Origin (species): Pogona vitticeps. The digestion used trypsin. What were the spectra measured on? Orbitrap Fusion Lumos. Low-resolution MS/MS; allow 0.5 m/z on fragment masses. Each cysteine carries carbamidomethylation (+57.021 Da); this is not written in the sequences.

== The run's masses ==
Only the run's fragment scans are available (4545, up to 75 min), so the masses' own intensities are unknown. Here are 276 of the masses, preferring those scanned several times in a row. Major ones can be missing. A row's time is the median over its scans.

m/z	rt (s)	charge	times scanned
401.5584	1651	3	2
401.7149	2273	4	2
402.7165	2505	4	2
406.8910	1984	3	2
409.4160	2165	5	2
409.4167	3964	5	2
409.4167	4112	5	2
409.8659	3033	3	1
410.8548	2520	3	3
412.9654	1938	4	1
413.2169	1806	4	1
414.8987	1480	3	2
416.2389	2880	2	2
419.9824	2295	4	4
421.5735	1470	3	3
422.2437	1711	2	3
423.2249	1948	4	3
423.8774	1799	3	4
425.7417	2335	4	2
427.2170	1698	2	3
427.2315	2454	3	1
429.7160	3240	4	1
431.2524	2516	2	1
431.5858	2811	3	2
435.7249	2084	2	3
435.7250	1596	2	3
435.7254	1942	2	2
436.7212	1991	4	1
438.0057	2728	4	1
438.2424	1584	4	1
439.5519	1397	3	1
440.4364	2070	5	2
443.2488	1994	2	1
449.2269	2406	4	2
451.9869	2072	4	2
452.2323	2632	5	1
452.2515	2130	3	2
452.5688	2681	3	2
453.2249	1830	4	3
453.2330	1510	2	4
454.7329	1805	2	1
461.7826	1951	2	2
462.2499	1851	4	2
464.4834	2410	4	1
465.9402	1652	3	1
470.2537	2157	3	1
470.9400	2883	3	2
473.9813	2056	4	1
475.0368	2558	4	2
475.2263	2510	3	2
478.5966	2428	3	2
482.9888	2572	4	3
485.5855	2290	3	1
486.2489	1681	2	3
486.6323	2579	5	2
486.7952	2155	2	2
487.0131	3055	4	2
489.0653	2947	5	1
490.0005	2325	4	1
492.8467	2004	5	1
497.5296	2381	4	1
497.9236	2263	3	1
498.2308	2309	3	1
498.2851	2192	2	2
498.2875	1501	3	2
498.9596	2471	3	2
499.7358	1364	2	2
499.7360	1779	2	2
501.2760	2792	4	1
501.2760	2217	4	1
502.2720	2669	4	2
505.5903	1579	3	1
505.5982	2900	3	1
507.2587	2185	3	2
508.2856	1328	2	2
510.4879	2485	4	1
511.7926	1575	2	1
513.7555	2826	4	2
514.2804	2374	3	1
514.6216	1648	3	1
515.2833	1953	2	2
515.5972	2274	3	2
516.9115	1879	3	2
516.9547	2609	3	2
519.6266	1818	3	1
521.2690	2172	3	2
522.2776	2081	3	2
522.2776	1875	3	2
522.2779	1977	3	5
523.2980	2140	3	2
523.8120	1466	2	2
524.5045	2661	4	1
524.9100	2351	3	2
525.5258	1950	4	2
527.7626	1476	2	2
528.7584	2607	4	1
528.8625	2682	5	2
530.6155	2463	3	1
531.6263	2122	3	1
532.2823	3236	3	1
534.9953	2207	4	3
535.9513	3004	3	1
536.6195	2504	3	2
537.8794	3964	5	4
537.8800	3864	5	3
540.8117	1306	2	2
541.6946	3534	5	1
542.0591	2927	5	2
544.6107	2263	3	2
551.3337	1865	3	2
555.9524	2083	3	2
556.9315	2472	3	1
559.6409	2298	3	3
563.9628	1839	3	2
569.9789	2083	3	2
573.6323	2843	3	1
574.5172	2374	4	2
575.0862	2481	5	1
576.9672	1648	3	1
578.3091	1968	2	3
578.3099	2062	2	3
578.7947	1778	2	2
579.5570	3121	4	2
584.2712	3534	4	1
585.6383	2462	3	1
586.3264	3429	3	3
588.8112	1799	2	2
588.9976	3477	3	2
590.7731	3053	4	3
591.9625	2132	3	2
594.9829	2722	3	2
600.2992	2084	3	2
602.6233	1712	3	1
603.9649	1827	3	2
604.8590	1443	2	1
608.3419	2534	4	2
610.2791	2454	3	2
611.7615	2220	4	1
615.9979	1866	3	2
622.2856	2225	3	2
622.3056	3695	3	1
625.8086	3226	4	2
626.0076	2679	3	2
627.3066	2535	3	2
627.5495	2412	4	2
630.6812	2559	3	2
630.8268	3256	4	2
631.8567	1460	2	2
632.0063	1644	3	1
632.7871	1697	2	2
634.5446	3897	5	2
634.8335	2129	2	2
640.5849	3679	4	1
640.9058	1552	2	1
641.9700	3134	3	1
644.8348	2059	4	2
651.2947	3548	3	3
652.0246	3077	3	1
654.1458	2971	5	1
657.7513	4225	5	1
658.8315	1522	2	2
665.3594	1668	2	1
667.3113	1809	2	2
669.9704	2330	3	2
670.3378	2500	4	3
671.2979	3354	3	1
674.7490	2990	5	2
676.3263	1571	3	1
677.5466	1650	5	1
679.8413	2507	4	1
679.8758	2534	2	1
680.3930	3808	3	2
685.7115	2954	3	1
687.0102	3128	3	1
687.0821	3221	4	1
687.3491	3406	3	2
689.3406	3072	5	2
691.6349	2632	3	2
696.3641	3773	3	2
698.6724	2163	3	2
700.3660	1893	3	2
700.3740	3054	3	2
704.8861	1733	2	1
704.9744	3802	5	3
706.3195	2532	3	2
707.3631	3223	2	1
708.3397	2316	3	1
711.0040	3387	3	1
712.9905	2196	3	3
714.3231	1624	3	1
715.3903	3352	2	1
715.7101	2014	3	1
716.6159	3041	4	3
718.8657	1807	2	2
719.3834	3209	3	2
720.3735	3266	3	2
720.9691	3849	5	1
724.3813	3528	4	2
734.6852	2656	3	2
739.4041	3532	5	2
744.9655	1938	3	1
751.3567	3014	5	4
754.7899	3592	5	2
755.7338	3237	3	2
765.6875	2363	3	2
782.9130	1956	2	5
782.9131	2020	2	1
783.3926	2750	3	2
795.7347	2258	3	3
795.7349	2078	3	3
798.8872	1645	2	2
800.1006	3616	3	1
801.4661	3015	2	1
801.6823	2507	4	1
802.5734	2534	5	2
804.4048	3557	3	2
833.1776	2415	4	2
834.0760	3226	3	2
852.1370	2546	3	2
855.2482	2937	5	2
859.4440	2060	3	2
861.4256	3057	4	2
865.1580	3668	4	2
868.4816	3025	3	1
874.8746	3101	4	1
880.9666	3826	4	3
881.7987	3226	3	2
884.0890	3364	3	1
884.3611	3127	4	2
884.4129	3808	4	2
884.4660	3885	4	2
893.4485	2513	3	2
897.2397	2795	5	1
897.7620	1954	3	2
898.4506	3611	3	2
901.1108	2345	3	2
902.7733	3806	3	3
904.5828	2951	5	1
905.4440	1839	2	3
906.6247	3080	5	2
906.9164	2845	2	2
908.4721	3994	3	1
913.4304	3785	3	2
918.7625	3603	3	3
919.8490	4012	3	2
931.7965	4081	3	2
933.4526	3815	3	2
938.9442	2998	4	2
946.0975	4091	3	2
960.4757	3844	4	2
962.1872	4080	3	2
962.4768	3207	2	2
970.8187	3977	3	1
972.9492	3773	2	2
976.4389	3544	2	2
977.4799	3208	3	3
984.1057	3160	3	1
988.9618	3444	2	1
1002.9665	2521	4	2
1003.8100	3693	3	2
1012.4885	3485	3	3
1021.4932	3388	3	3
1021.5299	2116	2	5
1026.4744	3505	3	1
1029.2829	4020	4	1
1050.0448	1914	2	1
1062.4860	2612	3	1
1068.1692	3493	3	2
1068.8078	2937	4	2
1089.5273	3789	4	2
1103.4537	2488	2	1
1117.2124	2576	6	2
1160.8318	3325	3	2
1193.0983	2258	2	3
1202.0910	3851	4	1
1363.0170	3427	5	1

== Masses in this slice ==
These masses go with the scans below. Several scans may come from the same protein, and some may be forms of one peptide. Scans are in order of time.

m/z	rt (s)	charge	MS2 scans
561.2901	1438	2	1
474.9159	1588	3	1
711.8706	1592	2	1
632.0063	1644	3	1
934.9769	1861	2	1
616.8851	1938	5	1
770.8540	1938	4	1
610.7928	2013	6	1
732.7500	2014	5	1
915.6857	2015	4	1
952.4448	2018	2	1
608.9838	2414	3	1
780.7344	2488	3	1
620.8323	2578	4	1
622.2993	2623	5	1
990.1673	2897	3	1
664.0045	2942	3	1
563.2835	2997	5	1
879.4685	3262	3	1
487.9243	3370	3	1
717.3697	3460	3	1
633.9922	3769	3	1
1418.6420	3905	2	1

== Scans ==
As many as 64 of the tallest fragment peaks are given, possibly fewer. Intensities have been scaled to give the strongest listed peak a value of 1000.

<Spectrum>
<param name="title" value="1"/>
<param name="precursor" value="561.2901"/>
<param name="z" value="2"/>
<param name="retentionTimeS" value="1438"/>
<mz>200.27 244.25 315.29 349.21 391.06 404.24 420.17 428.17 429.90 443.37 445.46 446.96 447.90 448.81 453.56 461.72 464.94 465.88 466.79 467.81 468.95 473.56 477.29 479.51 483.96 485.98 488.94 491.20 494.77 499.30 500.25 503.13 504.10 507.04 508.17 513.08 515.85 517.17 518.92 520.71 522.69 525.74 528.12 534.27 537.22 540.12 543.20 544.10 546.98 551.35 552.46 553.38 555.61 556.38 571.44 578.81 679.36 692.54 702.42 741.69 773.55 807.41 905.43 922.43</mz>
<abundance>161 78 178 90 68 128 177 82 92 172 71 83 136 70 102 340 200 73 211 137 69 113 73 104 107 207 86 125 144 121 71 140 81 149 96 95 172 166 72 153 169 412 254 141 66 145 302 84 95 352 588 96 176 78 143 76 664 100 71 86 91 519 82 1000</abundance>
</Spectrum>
Fragment assignments: y3 349.21, y4 420.17, y5 551.35, y6 679.36, y7 807.41, y8 922.43, y8^2+ 461.72, y9^2+ 525.74, b2 200.27, b3 315.29, b4 443.37, b5 571.44, b6 702.42, b7 773.55, y2-H2O 244.25, parent-H2O^2+ 552.46
Candidate: AKDKQMASSR, high
Source protein: Microtubule-associated protein 6 (MAP6, A0A6J0V473)

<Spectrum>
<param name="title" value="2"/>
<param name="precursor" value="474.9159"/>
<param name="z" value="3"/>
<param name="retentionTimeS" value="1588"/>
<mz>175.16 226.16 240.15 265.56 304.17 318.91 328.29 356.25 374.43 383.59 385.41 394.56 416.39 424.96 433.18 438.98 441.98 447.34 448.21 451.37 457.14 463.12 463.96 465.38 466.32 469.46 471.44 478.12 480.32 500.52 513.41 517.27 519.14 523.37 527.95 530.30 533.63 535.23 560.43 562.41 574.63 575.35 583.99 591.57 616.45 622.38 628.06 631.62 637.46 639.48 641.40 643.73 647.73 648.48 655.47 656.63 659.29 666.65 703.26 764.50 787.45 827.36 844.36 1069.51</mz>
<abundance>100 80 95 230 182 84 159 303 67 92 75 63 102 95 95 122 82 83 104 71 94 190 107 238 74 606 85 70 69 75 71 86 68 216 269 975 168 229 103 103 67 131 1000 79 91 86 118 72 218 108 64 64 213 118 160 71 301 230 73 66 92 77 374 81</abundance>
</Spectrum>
Fragment assignments: y1 175.16, y2 304.17, y3 433.18, y4 530.30, y5 659.29, y6 787.45, y6^2+ 394.56, y7 844.36, y9 1069.51, y9^2+ 535.23, y10^2+ 583.99, y11^2+ 647.73, b4 451.37, b4^2+ 226.16, b6^2+ 318.91, b7 764.50, b8^2+ 447.34, b10^2+ 560.43, y5-H2O 641.40, y6-H2O^2+ 385.41, y7-NH3 827.36, b2-NH3 240.15, b5-NH3 562.41
Candidate: KKPPQGQEPEER, high
Source protein: Microtubule-associated protein 6 (MAP6, A0A6J0V473)

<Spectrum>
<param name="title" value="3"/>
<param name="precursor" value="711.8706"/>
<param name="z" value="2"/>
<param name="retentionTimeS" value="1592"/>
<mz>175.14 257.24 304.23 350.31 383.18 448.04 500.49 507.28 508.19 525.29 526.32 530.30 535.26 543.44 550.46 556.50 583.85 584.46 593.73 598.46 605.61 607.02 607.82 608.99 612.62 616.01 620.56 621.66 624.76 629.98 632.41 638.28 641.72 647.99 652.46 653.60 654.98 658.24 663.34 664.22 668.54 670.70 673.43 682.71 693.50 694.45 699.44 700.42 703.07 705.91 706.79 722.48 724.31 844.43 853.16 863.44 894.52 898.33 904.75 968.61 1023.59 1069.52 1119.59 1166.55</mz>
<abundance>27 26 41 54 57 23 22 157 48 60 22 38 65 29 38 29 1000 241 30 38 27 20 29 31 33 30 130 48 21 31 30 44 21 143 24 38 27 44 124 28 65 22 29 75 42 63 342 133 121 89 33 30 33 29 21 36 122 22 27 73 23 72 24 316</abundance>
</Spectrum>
Same neutral mass as scan 2, in a different charge state and at about the same time. Shared peaks include scan 2's y1, y2, y4, y7, y9, y10^2+ and y11^2+.
Fragment assignments: y1 175.14, y2 304.23, y4 530.30, y7 844.43, y9 1069.52, y10 1166.55, y10^2+ 583.85, y11^2+ 647.99, b2 257.24, b10 1119.59, parent-H2O^2+ 703.07
Candidate: KKPPQGQEPEER, high
Source protein: Microtubule-associated protein 6 (MAP6, A0A6J0V473)

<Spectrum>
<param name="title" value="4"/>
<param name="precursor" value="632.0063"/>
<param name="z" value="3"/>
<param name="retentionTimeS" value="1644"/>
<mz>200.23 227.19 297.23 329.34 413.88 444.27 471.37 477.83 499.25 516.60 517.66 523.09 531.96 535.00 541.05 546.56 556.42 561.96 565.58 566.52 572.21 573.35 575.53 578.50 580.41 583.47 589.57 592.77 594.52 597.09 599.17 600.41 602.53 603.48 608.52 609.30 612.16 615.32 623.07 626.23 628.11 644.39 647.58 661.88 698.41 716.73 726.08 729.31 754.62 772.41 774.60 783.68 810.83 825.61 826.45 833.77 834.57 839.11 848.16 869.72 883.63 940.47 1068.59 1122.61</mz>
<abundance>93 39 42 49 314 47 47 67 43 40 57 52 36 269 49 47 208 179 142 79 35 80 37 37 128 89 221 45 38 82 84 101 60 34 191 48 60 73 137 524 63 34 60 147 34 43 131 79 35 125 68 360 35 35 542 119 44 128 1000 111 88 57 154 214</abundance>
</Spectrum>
Fragment assignments: y4 471.37, y5 600.41, y7 826.45, y7^2+ 413.88, y8^2+ 477.83, y10 1122.61, y10^2+ 561.96, y12^2+ 661.88, y13^2+ 726.08, y14^2+ 783.68, y15^2+ 848.16, y16^3+ 608.52, b2 200.23, b3 329.34, b4 444.27, b5 573.35, b6 644.39, b7 772.41, b9 940.47, b10 1068.59, b10^2+ 535.00, y2-NH3 227.19, y15-H2O^2+ 839.11, b11^2+ or b16^3+ 583.47
Candidate: AKEDEAKPAKPEEARPK, high
Source protein: Microtubule-associated protein 6 (MAP6, A0A6J0V473)

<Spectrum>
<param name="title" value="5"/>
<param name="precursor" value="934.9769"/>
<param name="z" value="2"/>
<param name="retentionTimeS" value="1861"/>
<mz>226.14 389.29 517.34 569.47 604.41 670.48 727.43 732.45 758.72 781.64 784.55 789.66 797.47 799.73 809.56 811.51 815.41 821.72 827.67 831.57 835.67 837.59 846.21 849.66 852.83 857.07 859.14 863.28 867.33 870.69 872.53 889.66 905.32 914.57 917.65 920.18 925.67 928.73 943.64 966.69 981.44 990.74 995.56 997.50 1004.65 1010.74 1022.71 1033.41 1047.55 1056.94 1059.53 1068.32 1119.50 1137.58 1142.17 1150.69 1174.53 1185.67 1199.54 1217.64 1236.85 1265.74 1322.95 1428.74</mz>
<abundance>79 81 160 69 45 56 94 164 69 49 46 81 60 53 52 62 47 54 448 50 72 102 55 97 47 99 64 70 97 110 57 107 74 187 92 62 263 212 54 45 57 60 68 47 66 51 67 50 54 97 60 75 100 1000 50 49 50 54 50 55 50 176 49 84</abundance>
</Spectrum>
Fragment assignments: y7 943.64, y9 1137.58, y9^2+ 569.47, y10 1265.74, y11 1428.74, y13^2+ 827.67, b5 604.41, b6 732.45, y6-NH3 797.47, y9-H2O 1119.50, b7-H2O 811.51
Candidate: SKPQYKPPEEKMNHR, fairly high
Source protein: Microtubule-associated protein 6 (MAP6, A0A6J0V473)

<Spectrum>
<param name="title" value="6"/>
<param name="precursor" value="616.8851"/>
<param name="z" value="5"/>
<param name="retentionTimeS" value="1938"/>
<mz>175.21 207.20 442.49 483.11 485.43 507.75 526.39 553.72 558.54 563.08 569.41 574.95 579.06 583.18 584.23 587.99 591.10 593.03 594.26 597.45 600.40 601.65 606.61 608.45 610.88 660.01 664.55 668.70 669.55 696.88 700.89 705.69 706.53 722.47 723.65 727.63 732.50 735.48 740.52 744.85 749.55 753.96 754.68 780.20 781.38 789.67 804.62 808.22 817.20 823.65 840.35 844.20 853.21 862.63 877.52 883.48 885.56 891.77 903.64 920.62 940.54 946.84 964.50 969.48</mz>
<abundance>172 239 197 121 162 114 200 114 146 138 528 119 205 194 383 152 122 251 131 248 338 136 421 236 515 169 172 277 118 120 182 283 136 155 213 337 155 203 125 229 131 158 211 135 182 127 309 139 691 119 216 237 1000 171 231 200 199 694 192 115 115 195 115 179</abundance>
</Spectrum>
Fragment assignments: y8 840.35, y9 969.48, y9^2+ 485.43, y14^2+ 753.96, y15^2+ 804.62, y16^2+ 853.21, y16^3+ 569.41, y17^2+ 903.64, y25^3+ 891.77, b2 175.21, b8 877.52, b9 964.50, b10^2+ 526.39
Candidate: SSSFSDEHSSHSTPTGTLEHEGDKGKHAK, high
Source protein: Neuroblast differentiation-associated protein AHNAK (AHNAK, A0ABM5F573)

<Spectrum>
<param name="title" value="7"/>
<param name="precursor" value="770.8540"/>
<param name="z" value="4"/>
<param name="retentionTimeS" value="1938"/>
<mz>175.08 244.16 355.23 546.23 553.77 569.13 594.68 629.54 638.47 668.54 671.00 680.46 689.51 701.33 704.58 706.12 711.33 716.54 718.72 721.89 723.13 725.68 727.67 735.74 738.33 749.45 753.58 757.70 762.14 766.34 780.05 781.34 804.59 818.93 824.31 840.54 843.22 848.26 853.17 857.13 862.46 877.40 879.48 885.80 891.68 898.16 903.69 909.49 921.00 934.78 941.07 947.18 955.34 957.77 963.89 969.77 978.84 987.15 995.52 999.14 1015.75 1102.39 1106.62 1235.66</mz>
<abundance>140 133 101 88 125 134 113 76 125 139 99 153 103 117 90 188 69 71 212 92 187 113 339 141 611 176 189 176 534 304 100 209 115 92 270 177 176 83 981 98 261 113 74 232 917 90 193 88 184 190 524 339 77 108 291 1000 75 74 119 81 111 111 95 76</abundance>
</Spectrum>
Same neutral mass as scan 6, in a different charge state and at about the same time. Shared peaks include scan 6's b2, b8, y8, y15^2+, y16^2+, y16^3+, y17^2+ and y25^3+.
Fragment assignments: y3 355.23, y6 668.54, y8 840.54, y10 1106.62, y13^2+ 725.68, y15^2+ 804.59, y16^2+ 853.17, y16^3+ 569.13, y17^2+ 903.69, y18^2+ 947.18, y19^2+ 1015.75, y21^3+ 735.74, y22^3+ 781.34, y23^3+ 824.31, y25^3+ 891.68, b2 175.08, b8 877.40, b12^2+ 638.47, b27^3+ 955.34, y13-H2O^2+ 716.54, b3-H2O 244.16, b12-H2O^2+ 629.54, y9 or y27^3+ 969.77
Candidate: SSSFSDEHSSHSTPTGTLEHEGDKGKHAK, high
Source protein: Neuroblast differentiation-associated protein AHNAK (AHNAK, A0ABM5F573)

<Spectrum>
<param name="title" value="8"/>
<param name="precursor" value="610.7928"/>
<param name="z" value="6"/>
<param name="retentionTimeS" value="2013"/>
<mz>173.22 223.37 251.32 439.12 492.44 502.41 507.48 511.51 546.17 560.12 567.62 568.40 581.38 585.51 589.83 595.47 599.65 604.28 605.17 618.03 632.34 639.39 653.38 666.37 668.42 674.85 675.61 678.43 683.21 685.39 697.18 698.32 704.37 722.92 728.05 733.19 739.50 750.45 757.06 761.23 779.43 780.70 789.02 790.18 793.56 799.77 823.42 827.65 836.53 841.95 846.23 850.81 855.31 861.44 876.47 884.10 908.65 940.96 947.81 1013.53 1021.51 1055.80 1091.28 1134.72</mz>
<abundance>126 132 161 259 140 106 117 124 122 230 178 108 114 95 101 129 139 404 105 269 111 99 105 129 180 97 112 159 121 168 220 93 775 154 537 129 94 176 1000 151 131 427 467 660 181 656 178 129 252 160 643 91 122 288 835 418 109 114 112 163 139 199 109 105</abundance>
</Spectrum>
Fragment assignments: y4 492.44, y6 678.43, y7 779.43, y8 876.47, y9 1013.53, y9^2+ 507.48, y13^2+ 722.92, y21^2+ 1055.80, y21^3+ 704.37, y22^2+ 1091.28, y22^3+ 728.05, y23^2+ 1134.72, y23^3+ 757.06, y24^3+ 780.70, y25^3+ 799.77, y30^3+ 908.65, y31^3+ 940.96, b2 173.22, b17^2+ 697.18, b8 or b27^3+ 739.50
Candidate: ATSGAVDHTPAAGGAGASAGGTKGGHASSKEHPTADSVMR, high
Source protein: Microtubule-associated protein 6 (MAP6, A0A6J0V473)

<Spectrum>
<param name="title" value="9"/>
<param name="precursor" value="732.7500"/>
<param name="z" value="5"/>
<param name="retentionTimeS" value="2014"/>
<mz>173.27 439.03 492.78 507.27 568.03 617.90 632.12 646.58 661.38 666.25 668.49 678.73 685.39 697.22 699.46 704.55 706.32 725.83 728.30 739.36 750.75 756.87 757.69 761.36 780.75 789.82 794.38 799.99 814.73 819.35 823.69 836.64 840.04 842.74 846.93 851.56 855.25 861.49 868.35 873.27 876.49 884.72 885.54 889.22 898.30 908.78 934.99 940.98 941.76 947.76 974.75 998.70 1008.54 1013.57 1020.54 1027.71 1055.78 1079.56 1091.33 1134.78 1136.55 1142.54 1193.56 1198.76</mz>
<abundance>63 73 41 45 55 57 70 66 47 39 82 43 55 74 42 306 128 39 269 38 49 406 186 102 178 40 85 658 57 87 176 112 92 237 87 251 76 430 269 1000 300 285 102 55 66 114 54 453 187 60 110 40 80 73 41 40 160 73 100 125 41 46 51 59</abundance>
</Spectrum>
Same neutral mass as scan 8, in a different charge state and at about the same time. Recurring here: scan 8's y9^2+, y21^2+, y22^2+, y23^2+, y23^3+, y24^3+, y30^3+ and y31^3+.
Fragment assignments: y8 876.49, y9 1013.57, y9^2+ 507.27, y10 1142.54, y19^2+ 998.70, y21^2+ 1055.78, y22^2+ 1091.33, y23^2+ 1134.78, y23^3+ 756.87, y24^3+ 780.75, y25^2+ 1198.76, y28^3+ 861.49, y30^3+ 908.78, y31^3+ 940.98, y32^3+ 974.75, b2 173.27, b8 739.36, b11 1008.54, b12 1079.56, b13 1136.55, b14 1193.56, y7-H2O 761.36
Candidate: ATSGAVDHTPAAGGAGASAGGTKGGHASSKEHPTADSVMR, high
Source protein: Microtubule-associated protein 6 (MAP6, A0A6J0V473)

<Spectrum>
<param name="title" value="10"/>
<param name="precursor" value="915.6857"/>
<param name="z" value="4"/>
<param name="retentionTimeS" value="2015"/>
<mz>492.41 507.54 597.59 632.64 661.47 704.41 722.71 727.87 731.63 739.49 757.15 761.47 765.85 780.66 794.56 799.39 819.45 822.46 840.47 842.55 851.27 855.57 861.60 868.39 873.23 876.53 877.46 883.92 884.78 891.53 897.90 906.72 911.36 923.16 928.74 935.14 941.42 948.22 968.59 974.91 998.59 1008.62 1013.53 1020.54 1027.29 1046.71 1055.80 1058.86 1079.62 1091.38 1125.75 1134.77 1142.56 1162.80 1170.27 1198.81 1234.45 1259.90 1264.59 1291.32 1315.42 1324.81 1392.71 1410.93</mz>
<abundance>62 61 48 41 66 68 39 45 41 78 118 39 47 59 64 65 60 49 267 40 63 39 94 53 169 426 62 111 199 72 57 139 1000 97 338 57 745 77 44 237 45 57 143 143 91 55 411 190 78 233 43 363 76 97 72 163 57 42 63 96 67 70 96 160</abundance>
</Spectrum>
The same neutral mass as scan 9, in a different charge state and at about the same time. Shared peaks include scan 9's y10, y19^2+, y21^2+, y22^2+, y23^2+, y23^3+, y25^2+ and y32^3+.
Fragment assignments: y4 492.41, y8 876.53, y9 1013.53, y10 1142.56, y19^2+ 998.59, y20^2+ 1027.29, y21^2+ 1055.80, y22^2+ 1091.38, y23^2+ 1134.77, y23^3+ 757.15, y24^2+ 1170.27, y25^2+ 1198.81, y26^2+ 1234.45, y28^2+ 1291.32, y29^3+ 884.78, y31^2+ 1410.93, y32^3+ 974.91, y33^3+ 1020.54, y34^3+ 1058.86, b8 739.49, b9 840.47, b11 1008.62, b12 1079.62, b15 1264.59, b30^2+ 1259.90, b32^3+ 928.74, b39^3+ 1162.80, y7-H2O 761.47, b9-H2O 822.46, b17 or b32^2+ 1392.71, parent-H2O^4+ 911.36, y8 isotope 877.46
Candidate: ATSGAVDHTPAAGGAGASAGGTKGGHASSKEHPTADSVMR, high
Source protein: Microtubule-associated protein 6 (MAP6, A0A6J0V473)

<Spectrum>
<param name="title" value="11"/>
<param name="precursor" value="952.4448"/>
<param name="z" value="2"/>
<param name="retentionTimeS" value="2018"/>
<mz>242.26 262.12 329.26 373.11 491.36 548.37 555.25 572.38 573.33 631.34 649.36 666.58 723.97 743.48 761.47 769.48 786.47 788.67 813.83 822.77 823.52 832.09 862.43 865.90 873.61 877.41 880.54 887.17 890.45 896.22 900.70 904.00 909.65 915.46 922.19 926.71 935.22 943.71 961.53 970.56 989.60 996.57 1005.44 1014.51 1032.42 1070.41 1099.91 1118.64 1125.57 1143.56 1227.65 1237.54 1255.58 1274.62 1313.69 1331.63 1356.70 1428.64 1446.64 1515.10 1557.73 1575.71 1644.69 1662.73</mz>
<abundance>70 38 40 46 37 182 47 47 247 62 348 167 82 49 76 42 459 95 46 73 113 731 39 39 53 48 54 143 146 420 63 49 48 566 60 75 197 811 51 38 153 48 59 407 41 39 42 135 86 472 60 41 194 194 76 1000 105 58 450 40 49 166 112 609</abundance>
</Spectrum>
Fragment assignments: y2 262.12, y4 491.36, y5 548.37, y6 649.36, y7 786.47, y8 915.46, y9 1014.51, y10 1143.56, y10^2+ 572.38, y11 1274.62, y12 1331.63, y12^2+ 666.58, y13 1446.64, y13^2+ 723.97, y14 1575.71, y14^2+ 788.67, y15 1662.73, y15^2+ 832.09, y16^2+ 896.22, b2 242.26, b3 329.26, b5 573.33, b7 761.47, b8 890.45, b9 989.60, b10 1118.64, b11 1255.58, b12 1356.70, y6-H2O 631.34, y7-NH3 769.48, y9-H2O 996.57, y10-H2O 1125.57, y12-H2O 1313.69, y13-H2O 1428.64, y14-H2O 1557.73, y15-H2O 1644.69, y16-H2O^2+ 887.17, b5-H2O 555.25, b7-H2O 743.48, b11-H2O 1237.54, a8 862.43, a9 961.53, a11 1227.65, parent-H2O^2+ 943.71
Candidate: LKSEDGMEVEHTGTQSR, high
Source protein: Neuroblast differentiation-associated protein AHNAK (AHNAK, A0ABM5F573)

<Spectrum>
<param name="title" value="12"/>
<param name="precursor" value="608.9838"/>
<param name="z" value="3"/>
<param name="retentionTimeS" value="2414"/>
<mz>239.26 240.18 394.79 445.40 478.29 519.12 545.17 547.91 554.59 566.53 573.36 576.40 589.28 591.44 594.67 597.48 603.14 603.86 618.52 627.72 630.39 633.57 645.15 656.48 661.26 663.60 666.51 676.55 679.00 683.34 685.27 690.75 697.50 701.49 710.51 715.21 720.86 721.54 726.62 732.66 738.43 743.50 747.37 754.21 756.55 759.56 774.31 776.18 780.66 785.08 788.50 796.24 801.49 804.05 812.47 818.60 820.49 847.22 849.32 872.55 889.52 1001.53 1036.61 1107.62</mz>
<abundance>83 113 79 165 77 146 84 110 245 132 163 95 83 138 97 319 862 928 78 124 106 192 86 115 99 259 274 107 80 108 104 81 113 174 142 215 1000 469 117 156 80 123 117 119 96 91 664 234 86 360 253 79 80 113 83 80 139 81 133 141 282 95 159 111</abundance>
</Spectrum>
Fragment assignments: y5 573.36, y6 701.49, y7 788.50, y7^2+ 394.79, y8 889.52, y9 1036.61, y10 1107.62, y10^2+ 554.59, y12^2+ 663.60, y13^2+ 720.86, y14^2+ 785.08, y15^2+ 849.32, y8-NH3 872.55, b2-NH3 240.18, y4 or y8^2+ 445.40, y9^2+ or b9^2+ 519.12, parent-H2O^3+ 603.14
Candidate: QKQDAFAFTSQQKAAR, high
Source protein: 3-ketoacyl-CoA thiolase, peroxisomal (ACAA1, A0A6J0UUU5)

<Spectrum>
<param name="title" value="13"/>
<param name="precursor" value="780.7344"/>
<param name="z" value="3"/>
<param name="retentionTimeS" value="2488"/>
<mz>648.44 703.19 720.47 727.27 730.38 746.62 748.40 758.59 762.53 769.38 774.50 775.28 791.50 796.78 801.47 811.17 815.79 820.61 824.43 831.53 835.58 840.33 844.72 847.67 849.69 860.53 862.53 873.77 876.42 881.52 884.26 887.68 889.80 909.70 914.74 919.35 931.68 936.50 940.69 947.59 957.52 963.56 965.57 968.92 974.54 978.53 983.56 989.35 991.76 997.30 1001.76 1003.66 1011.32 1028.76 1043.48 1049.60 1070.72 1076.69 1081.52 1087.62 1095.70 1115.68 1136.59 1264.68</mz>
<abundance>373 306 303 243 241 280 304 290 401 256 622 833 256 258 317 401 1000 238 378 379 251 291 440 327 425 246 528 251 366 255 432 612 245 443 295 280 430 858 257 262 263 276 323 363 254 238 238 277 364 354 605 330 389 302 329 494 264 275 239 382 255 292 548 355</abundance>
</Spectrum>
Fragment assignments: y6 720.47, y8 936.50, y9 1049.60, y10 1136.59, y11 1264.68, y18^2+ 1028.76, b5 648.44, b9 1076.69, b12^2+ 703.19, b13^2+ 746.62, b14^2+ 811.17, b17^2+ 968.92, b6-H2O 758.59
Candidate: RQSYLKATQQSLSEQSTTQR, high
Source protein: Disks large-associated protein 4 isoform X1 (DLGAP4, A0A6J0UF43)

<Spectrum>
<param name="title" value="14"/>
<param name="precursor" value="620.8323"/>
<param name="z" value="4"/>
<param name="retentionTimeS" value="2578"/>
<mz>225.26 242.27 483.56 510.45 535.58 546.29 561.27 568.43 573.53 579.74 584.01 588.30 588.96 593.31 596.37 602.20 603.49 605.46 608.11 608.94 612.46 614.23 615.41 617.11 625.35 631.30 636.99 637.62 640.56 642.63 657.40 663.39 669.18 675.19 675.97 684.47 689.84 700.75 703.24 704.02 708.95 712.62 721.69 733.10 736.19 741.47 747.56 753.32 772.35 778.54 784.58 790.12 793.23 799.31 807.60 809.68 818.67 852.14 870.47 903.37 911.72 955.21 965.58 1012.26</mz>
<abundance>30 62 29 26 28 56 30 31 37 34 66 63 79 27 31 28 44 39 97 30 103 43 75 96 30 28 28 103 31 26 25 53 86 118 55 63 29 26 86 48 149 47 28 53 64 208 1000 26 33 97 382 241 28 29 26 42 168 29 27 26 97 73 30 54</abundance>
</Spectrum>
Fragment assignments: y9 965.58, y12^2+ 669.18, y13^2+ 733.10, y14^2+ 790.12, y15^2+ 818.67, y16^2+ 911.72, y17^2+ 955.21, y18^2+ 1012.26, y18^3+ 675.19, y19^3+ 708.95, y20^3+ 747.56, b2 242.27
Candidate: LQDTNSWGNQSKRPPKLGQIGR, high
Source protein: Calcium/calmodulin-dependent protein kinase II inhibitor 2 (CAMK2N2, A0A6J0VGW3)

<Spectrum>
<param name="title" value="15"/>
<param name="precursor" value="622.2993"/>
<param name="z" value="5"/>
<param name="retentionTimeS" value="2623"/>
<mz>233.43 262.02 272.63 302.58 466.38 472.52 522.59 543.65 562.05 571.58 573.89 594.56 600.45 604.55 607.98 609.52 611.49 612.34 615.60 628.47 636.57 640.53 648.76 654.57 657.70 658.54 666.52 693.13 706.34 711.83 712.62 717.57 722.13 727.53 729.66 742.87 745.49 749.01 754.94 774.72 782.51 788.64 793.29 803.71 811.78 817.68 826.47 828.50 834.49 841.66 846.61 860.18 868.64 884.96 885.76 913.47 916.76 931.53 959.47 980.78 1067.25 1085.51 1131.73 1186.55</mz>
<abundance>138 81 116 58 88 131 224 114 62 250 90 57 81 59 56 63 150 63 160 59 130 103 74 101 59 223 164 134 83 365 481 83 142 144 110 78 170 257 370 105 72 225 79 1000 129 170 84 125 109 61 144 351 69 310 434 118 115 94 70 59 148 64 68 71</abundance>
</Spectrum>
Fragment assignments: no assignments
Candidate: unassigned

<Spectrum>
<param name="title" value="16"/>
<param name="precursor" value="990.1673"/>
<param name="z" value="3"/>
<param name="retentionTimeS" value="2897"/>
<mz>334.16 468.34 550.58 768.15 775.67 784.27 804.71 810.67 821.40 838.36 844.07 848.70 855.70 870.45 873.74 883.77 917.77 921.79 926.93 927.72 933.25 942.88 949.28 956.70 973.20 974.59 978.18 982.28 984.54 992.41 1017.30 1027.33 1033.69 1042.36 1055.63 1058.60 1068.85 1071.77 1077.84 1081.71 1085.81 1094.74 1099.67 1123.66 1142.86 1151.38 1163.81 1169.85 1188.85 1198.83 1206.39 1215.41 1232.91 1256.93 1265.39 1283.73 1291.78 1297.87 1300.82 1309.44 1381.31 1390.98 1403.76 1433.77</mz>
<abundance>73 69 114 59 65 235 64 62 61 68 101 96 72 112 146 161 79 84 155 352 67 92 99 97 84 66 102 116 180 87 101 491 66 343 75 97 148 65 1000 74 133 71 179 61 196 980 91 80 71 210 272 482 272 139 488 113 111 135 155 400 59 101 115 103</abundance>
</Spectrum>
Fragment assignments: y3 468.34, y8 1099.67, y8^2+ 550.58, y13^2+ 784.27, y15^2+ 883.77, y18^2+ 1027.33, y19^2+ 1077.84, y20^2+ 1151.38, y21^2+ 1215.41, y21^3+ 810.67, y22^2+ 1265.39, y23^2+ 1309.44, y24^2+ 1390.98, y25^3+ 956.70, b19^2+ 992.41, y8-H2O 1081.71, b3-H2O 334.16
Candidate: TSYSTQFTAESAKPALADNKFLEHRR, high
Source protein: Microtubule-associated protein 6 (MAP6, A0A6J0V473)

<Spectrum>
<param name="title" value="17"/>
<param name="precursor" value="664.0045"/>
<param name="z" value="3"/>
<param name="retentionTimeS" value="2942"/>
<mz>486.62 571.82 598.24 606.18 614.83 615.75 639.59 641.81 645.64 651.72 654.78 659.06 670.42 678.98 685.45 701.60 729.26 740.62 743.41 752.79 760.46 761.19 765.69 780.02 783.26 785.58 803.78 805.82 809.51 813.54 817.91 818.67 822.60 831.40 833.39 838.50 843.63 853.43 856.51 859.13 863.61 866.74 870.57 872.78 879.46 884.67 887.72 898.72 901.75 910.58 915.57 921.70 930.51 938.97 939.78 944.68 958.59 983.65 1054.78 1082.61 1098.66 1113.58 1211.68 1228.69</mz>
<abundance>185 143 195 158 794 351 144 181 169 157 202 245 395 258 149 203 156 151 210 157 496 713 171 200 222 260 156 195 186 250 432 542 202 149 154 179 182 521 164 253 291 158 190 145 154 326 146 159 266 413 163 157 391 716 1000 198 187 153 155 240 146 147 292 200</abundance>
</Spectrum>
Fragment assignments: y10 1228.69, y10^2+ 614.83, y11^2+ 678.98, y12^2+ 760.46, y13^2+ 817.91, y14^2+ 853.43, y15^2+ 910.58, y16^2+ 938.97, b14^2+ 780.02
Candidate: IGNADYQPTEQDILRTR, high
Source protein: Guanine nucleotide-binding protein G(o) subunit alpha (GNAO1, A0ABM5EV72)

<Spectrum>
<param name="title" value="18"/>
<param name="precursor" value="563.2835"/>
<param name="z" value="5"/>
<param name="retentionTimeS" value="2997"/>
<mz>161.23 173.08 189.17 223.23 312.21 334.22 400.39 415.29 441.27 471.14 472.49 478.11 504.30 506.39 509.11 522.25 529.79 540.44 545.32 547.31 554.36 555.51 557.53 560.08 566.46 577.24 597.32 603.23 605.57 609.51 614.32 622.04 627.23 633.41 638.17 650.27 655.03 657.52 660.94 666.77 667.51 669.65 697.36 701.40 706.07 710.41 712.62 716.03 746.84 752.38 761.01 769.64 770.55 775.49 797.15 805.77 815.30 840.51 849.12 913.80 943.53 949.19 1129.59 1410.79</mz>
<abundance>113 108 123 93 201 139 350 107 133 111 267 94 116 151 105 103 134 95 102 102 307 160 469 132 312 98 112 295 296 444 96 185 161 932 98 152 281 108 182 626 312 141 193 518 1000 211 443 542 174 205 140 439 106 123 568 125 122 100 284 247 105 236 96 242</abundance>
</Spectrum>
Relative to scan 16, this peptide measures about 156.10 Da lighter. Moved by the same mass, divided by the ion's charge: scan 16's y3 to 312.21 (y2 here), y8 to 943.53 (y7 here), y8^2+ to 472.49 (y7^2+ here), y13^2+ to 706.07 (y12^2+ here), y15^2+ to 805.77 (y14^2+ here).
Fragment assignments: y2 312.21, y3 441.27, y4 554.36, y5 701.40, y6^2+ 415.29, y7 943.53, y7^2+ 472.49, y8^2+ 529.79, y9 1129.59, y10^2+ 622.04, y11^2+ 657.52, y12 1410.79, y12^2+ 706.07, y12^3+ 471.14, y13^2+ 769.64, y14^2+ 805.77, y15^2+ 849.12, y15^3+ 566.46, y16^2+ 913.80, y16^3+ 609.51, y17^2+ 949.19, y17^3+ 633.41, y18^3+ 666.77, y19^3+ 716.03, b2 189.17, b5 540.44, b7 815.30, b12^2+ 638.17, b3-H2O 334.22, b5-H2O 522.25, b6-H2O 650.27, a2 161.23, parent-H2O^5+ 560.08
Candidate: TSYSTQFTAESAKPALADNKFLEHR, high
Source protein: Microtubule-associated protein 6 (MAP6, A0A6J0V473)

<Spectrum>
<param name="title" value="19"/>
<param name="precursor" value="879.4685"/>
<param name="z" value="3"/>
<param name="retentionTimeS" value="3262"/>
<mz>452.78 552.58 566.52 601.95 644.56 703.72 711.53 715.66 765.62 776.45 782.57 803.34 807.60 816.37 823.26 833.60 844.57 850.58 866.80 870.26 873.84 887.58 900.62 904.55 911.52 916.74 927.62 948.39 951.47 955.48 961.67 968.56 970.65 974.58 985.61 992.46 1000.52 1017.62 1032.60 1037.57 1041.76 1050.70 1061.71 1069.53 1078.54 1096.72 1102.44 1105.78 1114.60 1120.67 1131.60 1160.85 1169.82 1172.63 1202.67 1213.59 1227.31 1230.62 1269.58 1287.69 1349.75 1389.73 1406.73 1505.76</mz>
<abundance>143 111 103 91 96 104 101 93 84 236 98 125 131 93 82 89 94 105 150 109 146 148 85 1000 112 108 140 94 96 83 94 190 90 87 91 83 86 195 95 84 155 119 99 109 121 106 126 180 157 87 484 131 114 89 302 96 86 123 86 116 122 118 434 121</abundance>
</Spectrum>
Fragment assignments: no assignments
Candidate: unassigned

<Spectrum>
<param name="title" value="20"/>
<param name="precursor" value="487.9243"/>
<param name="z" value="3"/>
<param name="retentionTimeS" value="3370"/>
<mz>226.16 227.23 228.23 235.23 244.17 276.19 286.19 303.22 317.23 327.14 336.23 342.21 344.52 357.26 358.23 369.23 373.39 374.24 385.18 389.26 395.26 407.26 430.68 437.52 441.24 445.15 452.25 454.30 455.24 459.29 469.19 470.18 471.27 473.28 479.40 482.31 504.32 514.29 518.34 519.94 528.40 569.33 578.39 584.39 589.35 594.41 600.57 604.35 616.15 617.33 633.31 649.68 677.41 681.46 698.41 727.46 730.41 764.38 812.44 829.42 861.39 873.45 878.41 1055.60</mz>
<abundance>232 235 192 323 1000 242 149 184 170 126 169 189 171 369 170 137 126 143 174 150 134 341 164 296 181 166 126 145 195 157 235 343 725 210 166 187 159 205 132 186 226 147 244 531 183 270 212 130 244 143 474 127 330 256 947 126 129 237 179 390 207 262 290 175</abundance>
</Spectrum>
Fragment assignments: y2 244.17, y3 357.26, y4 471.27, y5 584.39, y6 698.41, y7 829.42, y9 1055.60, y9^2+ 528.40, b2 276.19, b3 407.26, b4 504.32, b5 633.31, b5^2+ 317.23, b6 764.38, b7 878.41, y2-H2O 226.16, y4-NH3 454.30, b3-H2O 389.26
Candidate: FKMPEMNINLPK, high
Source protein: Neuroblast differentiation-associated protein AHNAK (AHNAK, A0ABM5F573)

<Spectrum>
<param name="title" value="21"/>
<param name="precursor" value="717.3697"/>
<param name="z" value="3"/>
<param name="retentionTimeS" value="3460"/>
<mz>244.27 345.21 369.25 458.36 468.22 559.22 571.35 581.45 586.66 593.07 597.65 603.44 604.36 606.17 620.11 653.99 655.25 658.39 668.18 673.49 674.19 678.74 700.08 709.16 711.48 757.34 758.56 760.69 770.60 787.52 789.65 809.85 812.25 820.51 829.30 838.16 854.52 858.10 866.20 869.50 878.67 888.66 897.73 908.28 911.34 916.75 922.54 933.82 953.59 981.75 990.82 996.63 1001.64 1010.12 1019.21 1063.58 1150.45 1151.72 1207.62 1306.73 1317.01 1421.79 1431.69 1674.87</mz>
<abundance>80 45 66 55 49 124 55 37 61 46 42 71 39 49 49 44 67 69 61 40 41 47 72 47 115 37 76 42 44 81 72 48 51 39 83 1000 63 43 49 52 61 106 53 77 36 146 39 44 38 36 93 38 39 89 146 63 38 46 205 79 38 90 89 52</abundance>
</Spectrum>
Fragment assignments: y2 244.27, y7 787.52, y9 1063.58, y11 1207.62, y12 1306.73, y12^2+ 653.99, y13 1421.79, y15^2+ 789.65, y16 1674.87, y16^2+ 838.16, y16^3+ 559.22, y19^2+ 990.82, y20^2+ 1019.21, y20-H2O^2+ 1010.12, b5-H2O 458.36, b14-H2O^2+ 673.49, y16-H2O^2+ or y16-NH3^2+ 829.30, y17^2+ or b18^2+ 888.66, y8 or y18^2+ 916.75
Candidate: IGFGTPGVDVGSFEGKLNMPK, high
Source protein: Neuroblast differentiation-associated protein AHNAK (AHNAK, A0ABM5F573)

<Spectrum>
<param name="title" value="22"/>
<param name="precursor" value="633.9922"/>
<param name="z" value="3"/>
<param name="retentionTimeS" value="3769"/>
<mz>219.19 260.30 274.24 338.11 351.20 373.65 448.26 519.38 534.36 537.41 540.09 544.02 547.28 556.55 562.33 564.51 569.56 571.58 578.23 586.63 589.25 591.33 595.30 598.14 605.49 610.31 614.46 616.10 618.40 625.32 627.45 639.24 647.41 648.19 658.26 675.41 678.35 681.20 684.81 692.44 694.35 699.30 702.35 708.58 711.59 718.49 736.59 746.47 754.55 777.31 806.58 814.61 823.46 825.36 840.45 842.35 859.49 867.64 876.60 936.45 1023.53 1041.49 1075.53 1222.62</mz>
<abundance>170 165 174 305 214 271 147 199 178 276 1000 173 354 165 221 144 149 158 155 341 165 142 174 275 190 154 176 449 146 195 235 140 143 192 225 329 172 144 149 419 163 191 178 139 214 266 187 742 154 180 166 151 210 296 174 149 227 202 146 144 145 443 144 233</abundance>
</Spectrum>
Fragment assignments: y2 219.19, y6 678.35, y7 825.36, y9 1041.49, b3 351.20, b4 448.26, b5 547.28, b5^2+ 274.24, b6 675.41, b6^2+ 338.11, b7 746.47, b8 859.49, b10 1075.53, b11 1222.62, b13^2+ 711.59, y9-H2O 1023.53, b13-H2O^2+ 702.35, a6 647.41
Candidate: HVNPVQALSEFKAMESI, high
Source protein: Catenin alpha-1 (CTNNA1, A0A6J0T515)

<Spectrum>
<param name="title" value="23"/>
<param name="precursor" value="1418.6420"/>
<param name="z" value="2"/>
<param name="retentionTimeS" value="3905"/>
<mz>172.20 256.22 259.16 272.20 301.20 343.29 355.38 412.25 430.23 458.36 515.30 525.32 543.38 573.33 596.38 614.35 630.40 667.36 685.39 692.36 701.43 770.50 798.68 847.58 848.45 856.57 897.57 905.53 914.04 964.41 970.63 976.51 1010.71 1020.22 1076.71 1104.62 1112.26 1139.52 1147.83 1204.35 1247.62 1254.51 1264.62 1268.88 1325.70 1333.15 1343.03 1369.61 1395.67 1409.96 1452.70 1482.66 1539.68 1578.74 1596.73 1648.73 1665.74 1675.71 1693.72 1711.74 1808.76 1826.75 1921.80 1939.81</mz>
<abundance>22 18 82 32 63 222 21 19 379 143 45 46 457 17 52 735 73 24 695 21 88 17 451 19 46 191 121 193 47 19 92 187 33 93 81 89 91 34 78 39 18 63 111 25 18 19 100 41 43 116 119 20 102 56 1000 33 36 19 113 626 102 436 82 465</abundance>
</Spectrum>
Fragment assignments: y2 272.20, y3 343.29, y4 458.36, y5 573.33, y6 630.40, y7 701.43, y8 848.45, y9 905.53, y10 976.51, y11 1104.62, y12 1264.62, y13 1395.67, y14 1452.70, y15 1539.68, y16 1596.73, y16^2+ 798.68, y12-NH3 1247.62, y16-H2O 1578.74, y17-NH3 1693.72, y18-NH3 1808.76, parent-H2O^2+ 1409.96
Candidate: ADEEIAALVVDNGSGMCKAGFAGDDAPR, fairly high
Source protein: a variant or close relative of Actin, alpha skeletal muscle (ACTA1, A0A6J0T852)

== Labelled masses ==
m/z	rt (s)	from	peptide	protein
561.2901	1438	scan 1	AKDKQMASSR	MAP6
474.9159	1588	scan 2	KKPPQGQEPEER	MAP6
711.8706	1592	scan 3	KKPPQGQEPEER	MAP6
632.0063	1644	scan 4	AKEDEAKPAKPEEARPK	MAP6
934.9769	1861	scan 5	SKPQYKPPEEKMNHR	MAP6
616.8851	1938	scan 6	SSSFSDEHSSHSTPTGTLEHEGDKGKHAK	AHNAK
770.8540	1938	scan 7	SSSFSDEHSSHSTPTGTLEHEGDKGKHAK	AHNAK
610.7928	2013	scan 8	ATSGAVDHTPAAGGAGASAGGTKGGHASSKEHPTADSVMR	MAP6
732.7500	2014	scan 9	ATSGAVDHTPAAGGAGASAGGTKGGHASSKEHPTADSVMR	MAP6
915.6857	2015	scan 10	ATSGAVDHTPAAGGAGASAGGTKGGHASSKEHPTADSVMR	MAP6
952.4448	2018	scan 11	LKSEDGMEVEHTGTQSR	AHNAK
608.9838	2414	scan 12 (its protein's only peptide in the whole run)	QKQDAFAFTSQQKAAR	ACAA1 (rests on one peptide)
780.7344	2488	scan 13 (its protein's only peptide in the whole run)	RQSYLKATQQSLSEQSTTQR	DLGAP4 (rests on one peptide)
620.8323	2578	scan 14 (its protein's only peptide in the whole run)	LQDTNSWGNQSKRPPKLGQIGR	CAMK2N2 (rests on one peptide)
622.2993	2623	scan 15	no label	-
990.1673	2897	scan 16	TSYSTQFTAESAKPALADNKFLEHRR	MAP6
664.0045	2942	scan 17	IGNADYQPTEQDILRTR	GNAO1
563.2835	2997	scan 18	TSYSTQFTAESAKPALADNKFLEHR	MAP6
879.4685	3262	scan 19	no label	-
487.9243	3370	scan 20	FKMPEMNINLPK	AHNAK
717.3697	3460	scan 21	IGFGTPGVDVGSFEGKLNMPK	AHNAK
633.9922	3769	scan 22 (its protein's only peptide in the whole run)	HVNPVQALSEFKAMESI	CTNNA1 (rests on one peptide)
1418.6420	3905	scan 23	ADEEIAALVVDNGSGMCKAGFAGDDAPR	a variant or close relative of ACTA1

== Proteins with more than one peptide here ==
- Scans 1, 2, 3, 4, 5, 8, 9, 10, 16 and 18: 7 peptides of Microtubule-associated protein 6 (MAP6, A0A6J0V473). These scans cover residues 81-120, 198-226, 300-340 and 378-387 of its 465 residues.
- Scans 6, 7, 11, 20 and 21: 4 peptides of Neuroblast differentiation-associated protein AHNAK (AHNAK, A0ABM5F573). These scans cover residues 135-151, 3524-3535, 5120-5140 and 5518-5546 of its 5616 residues.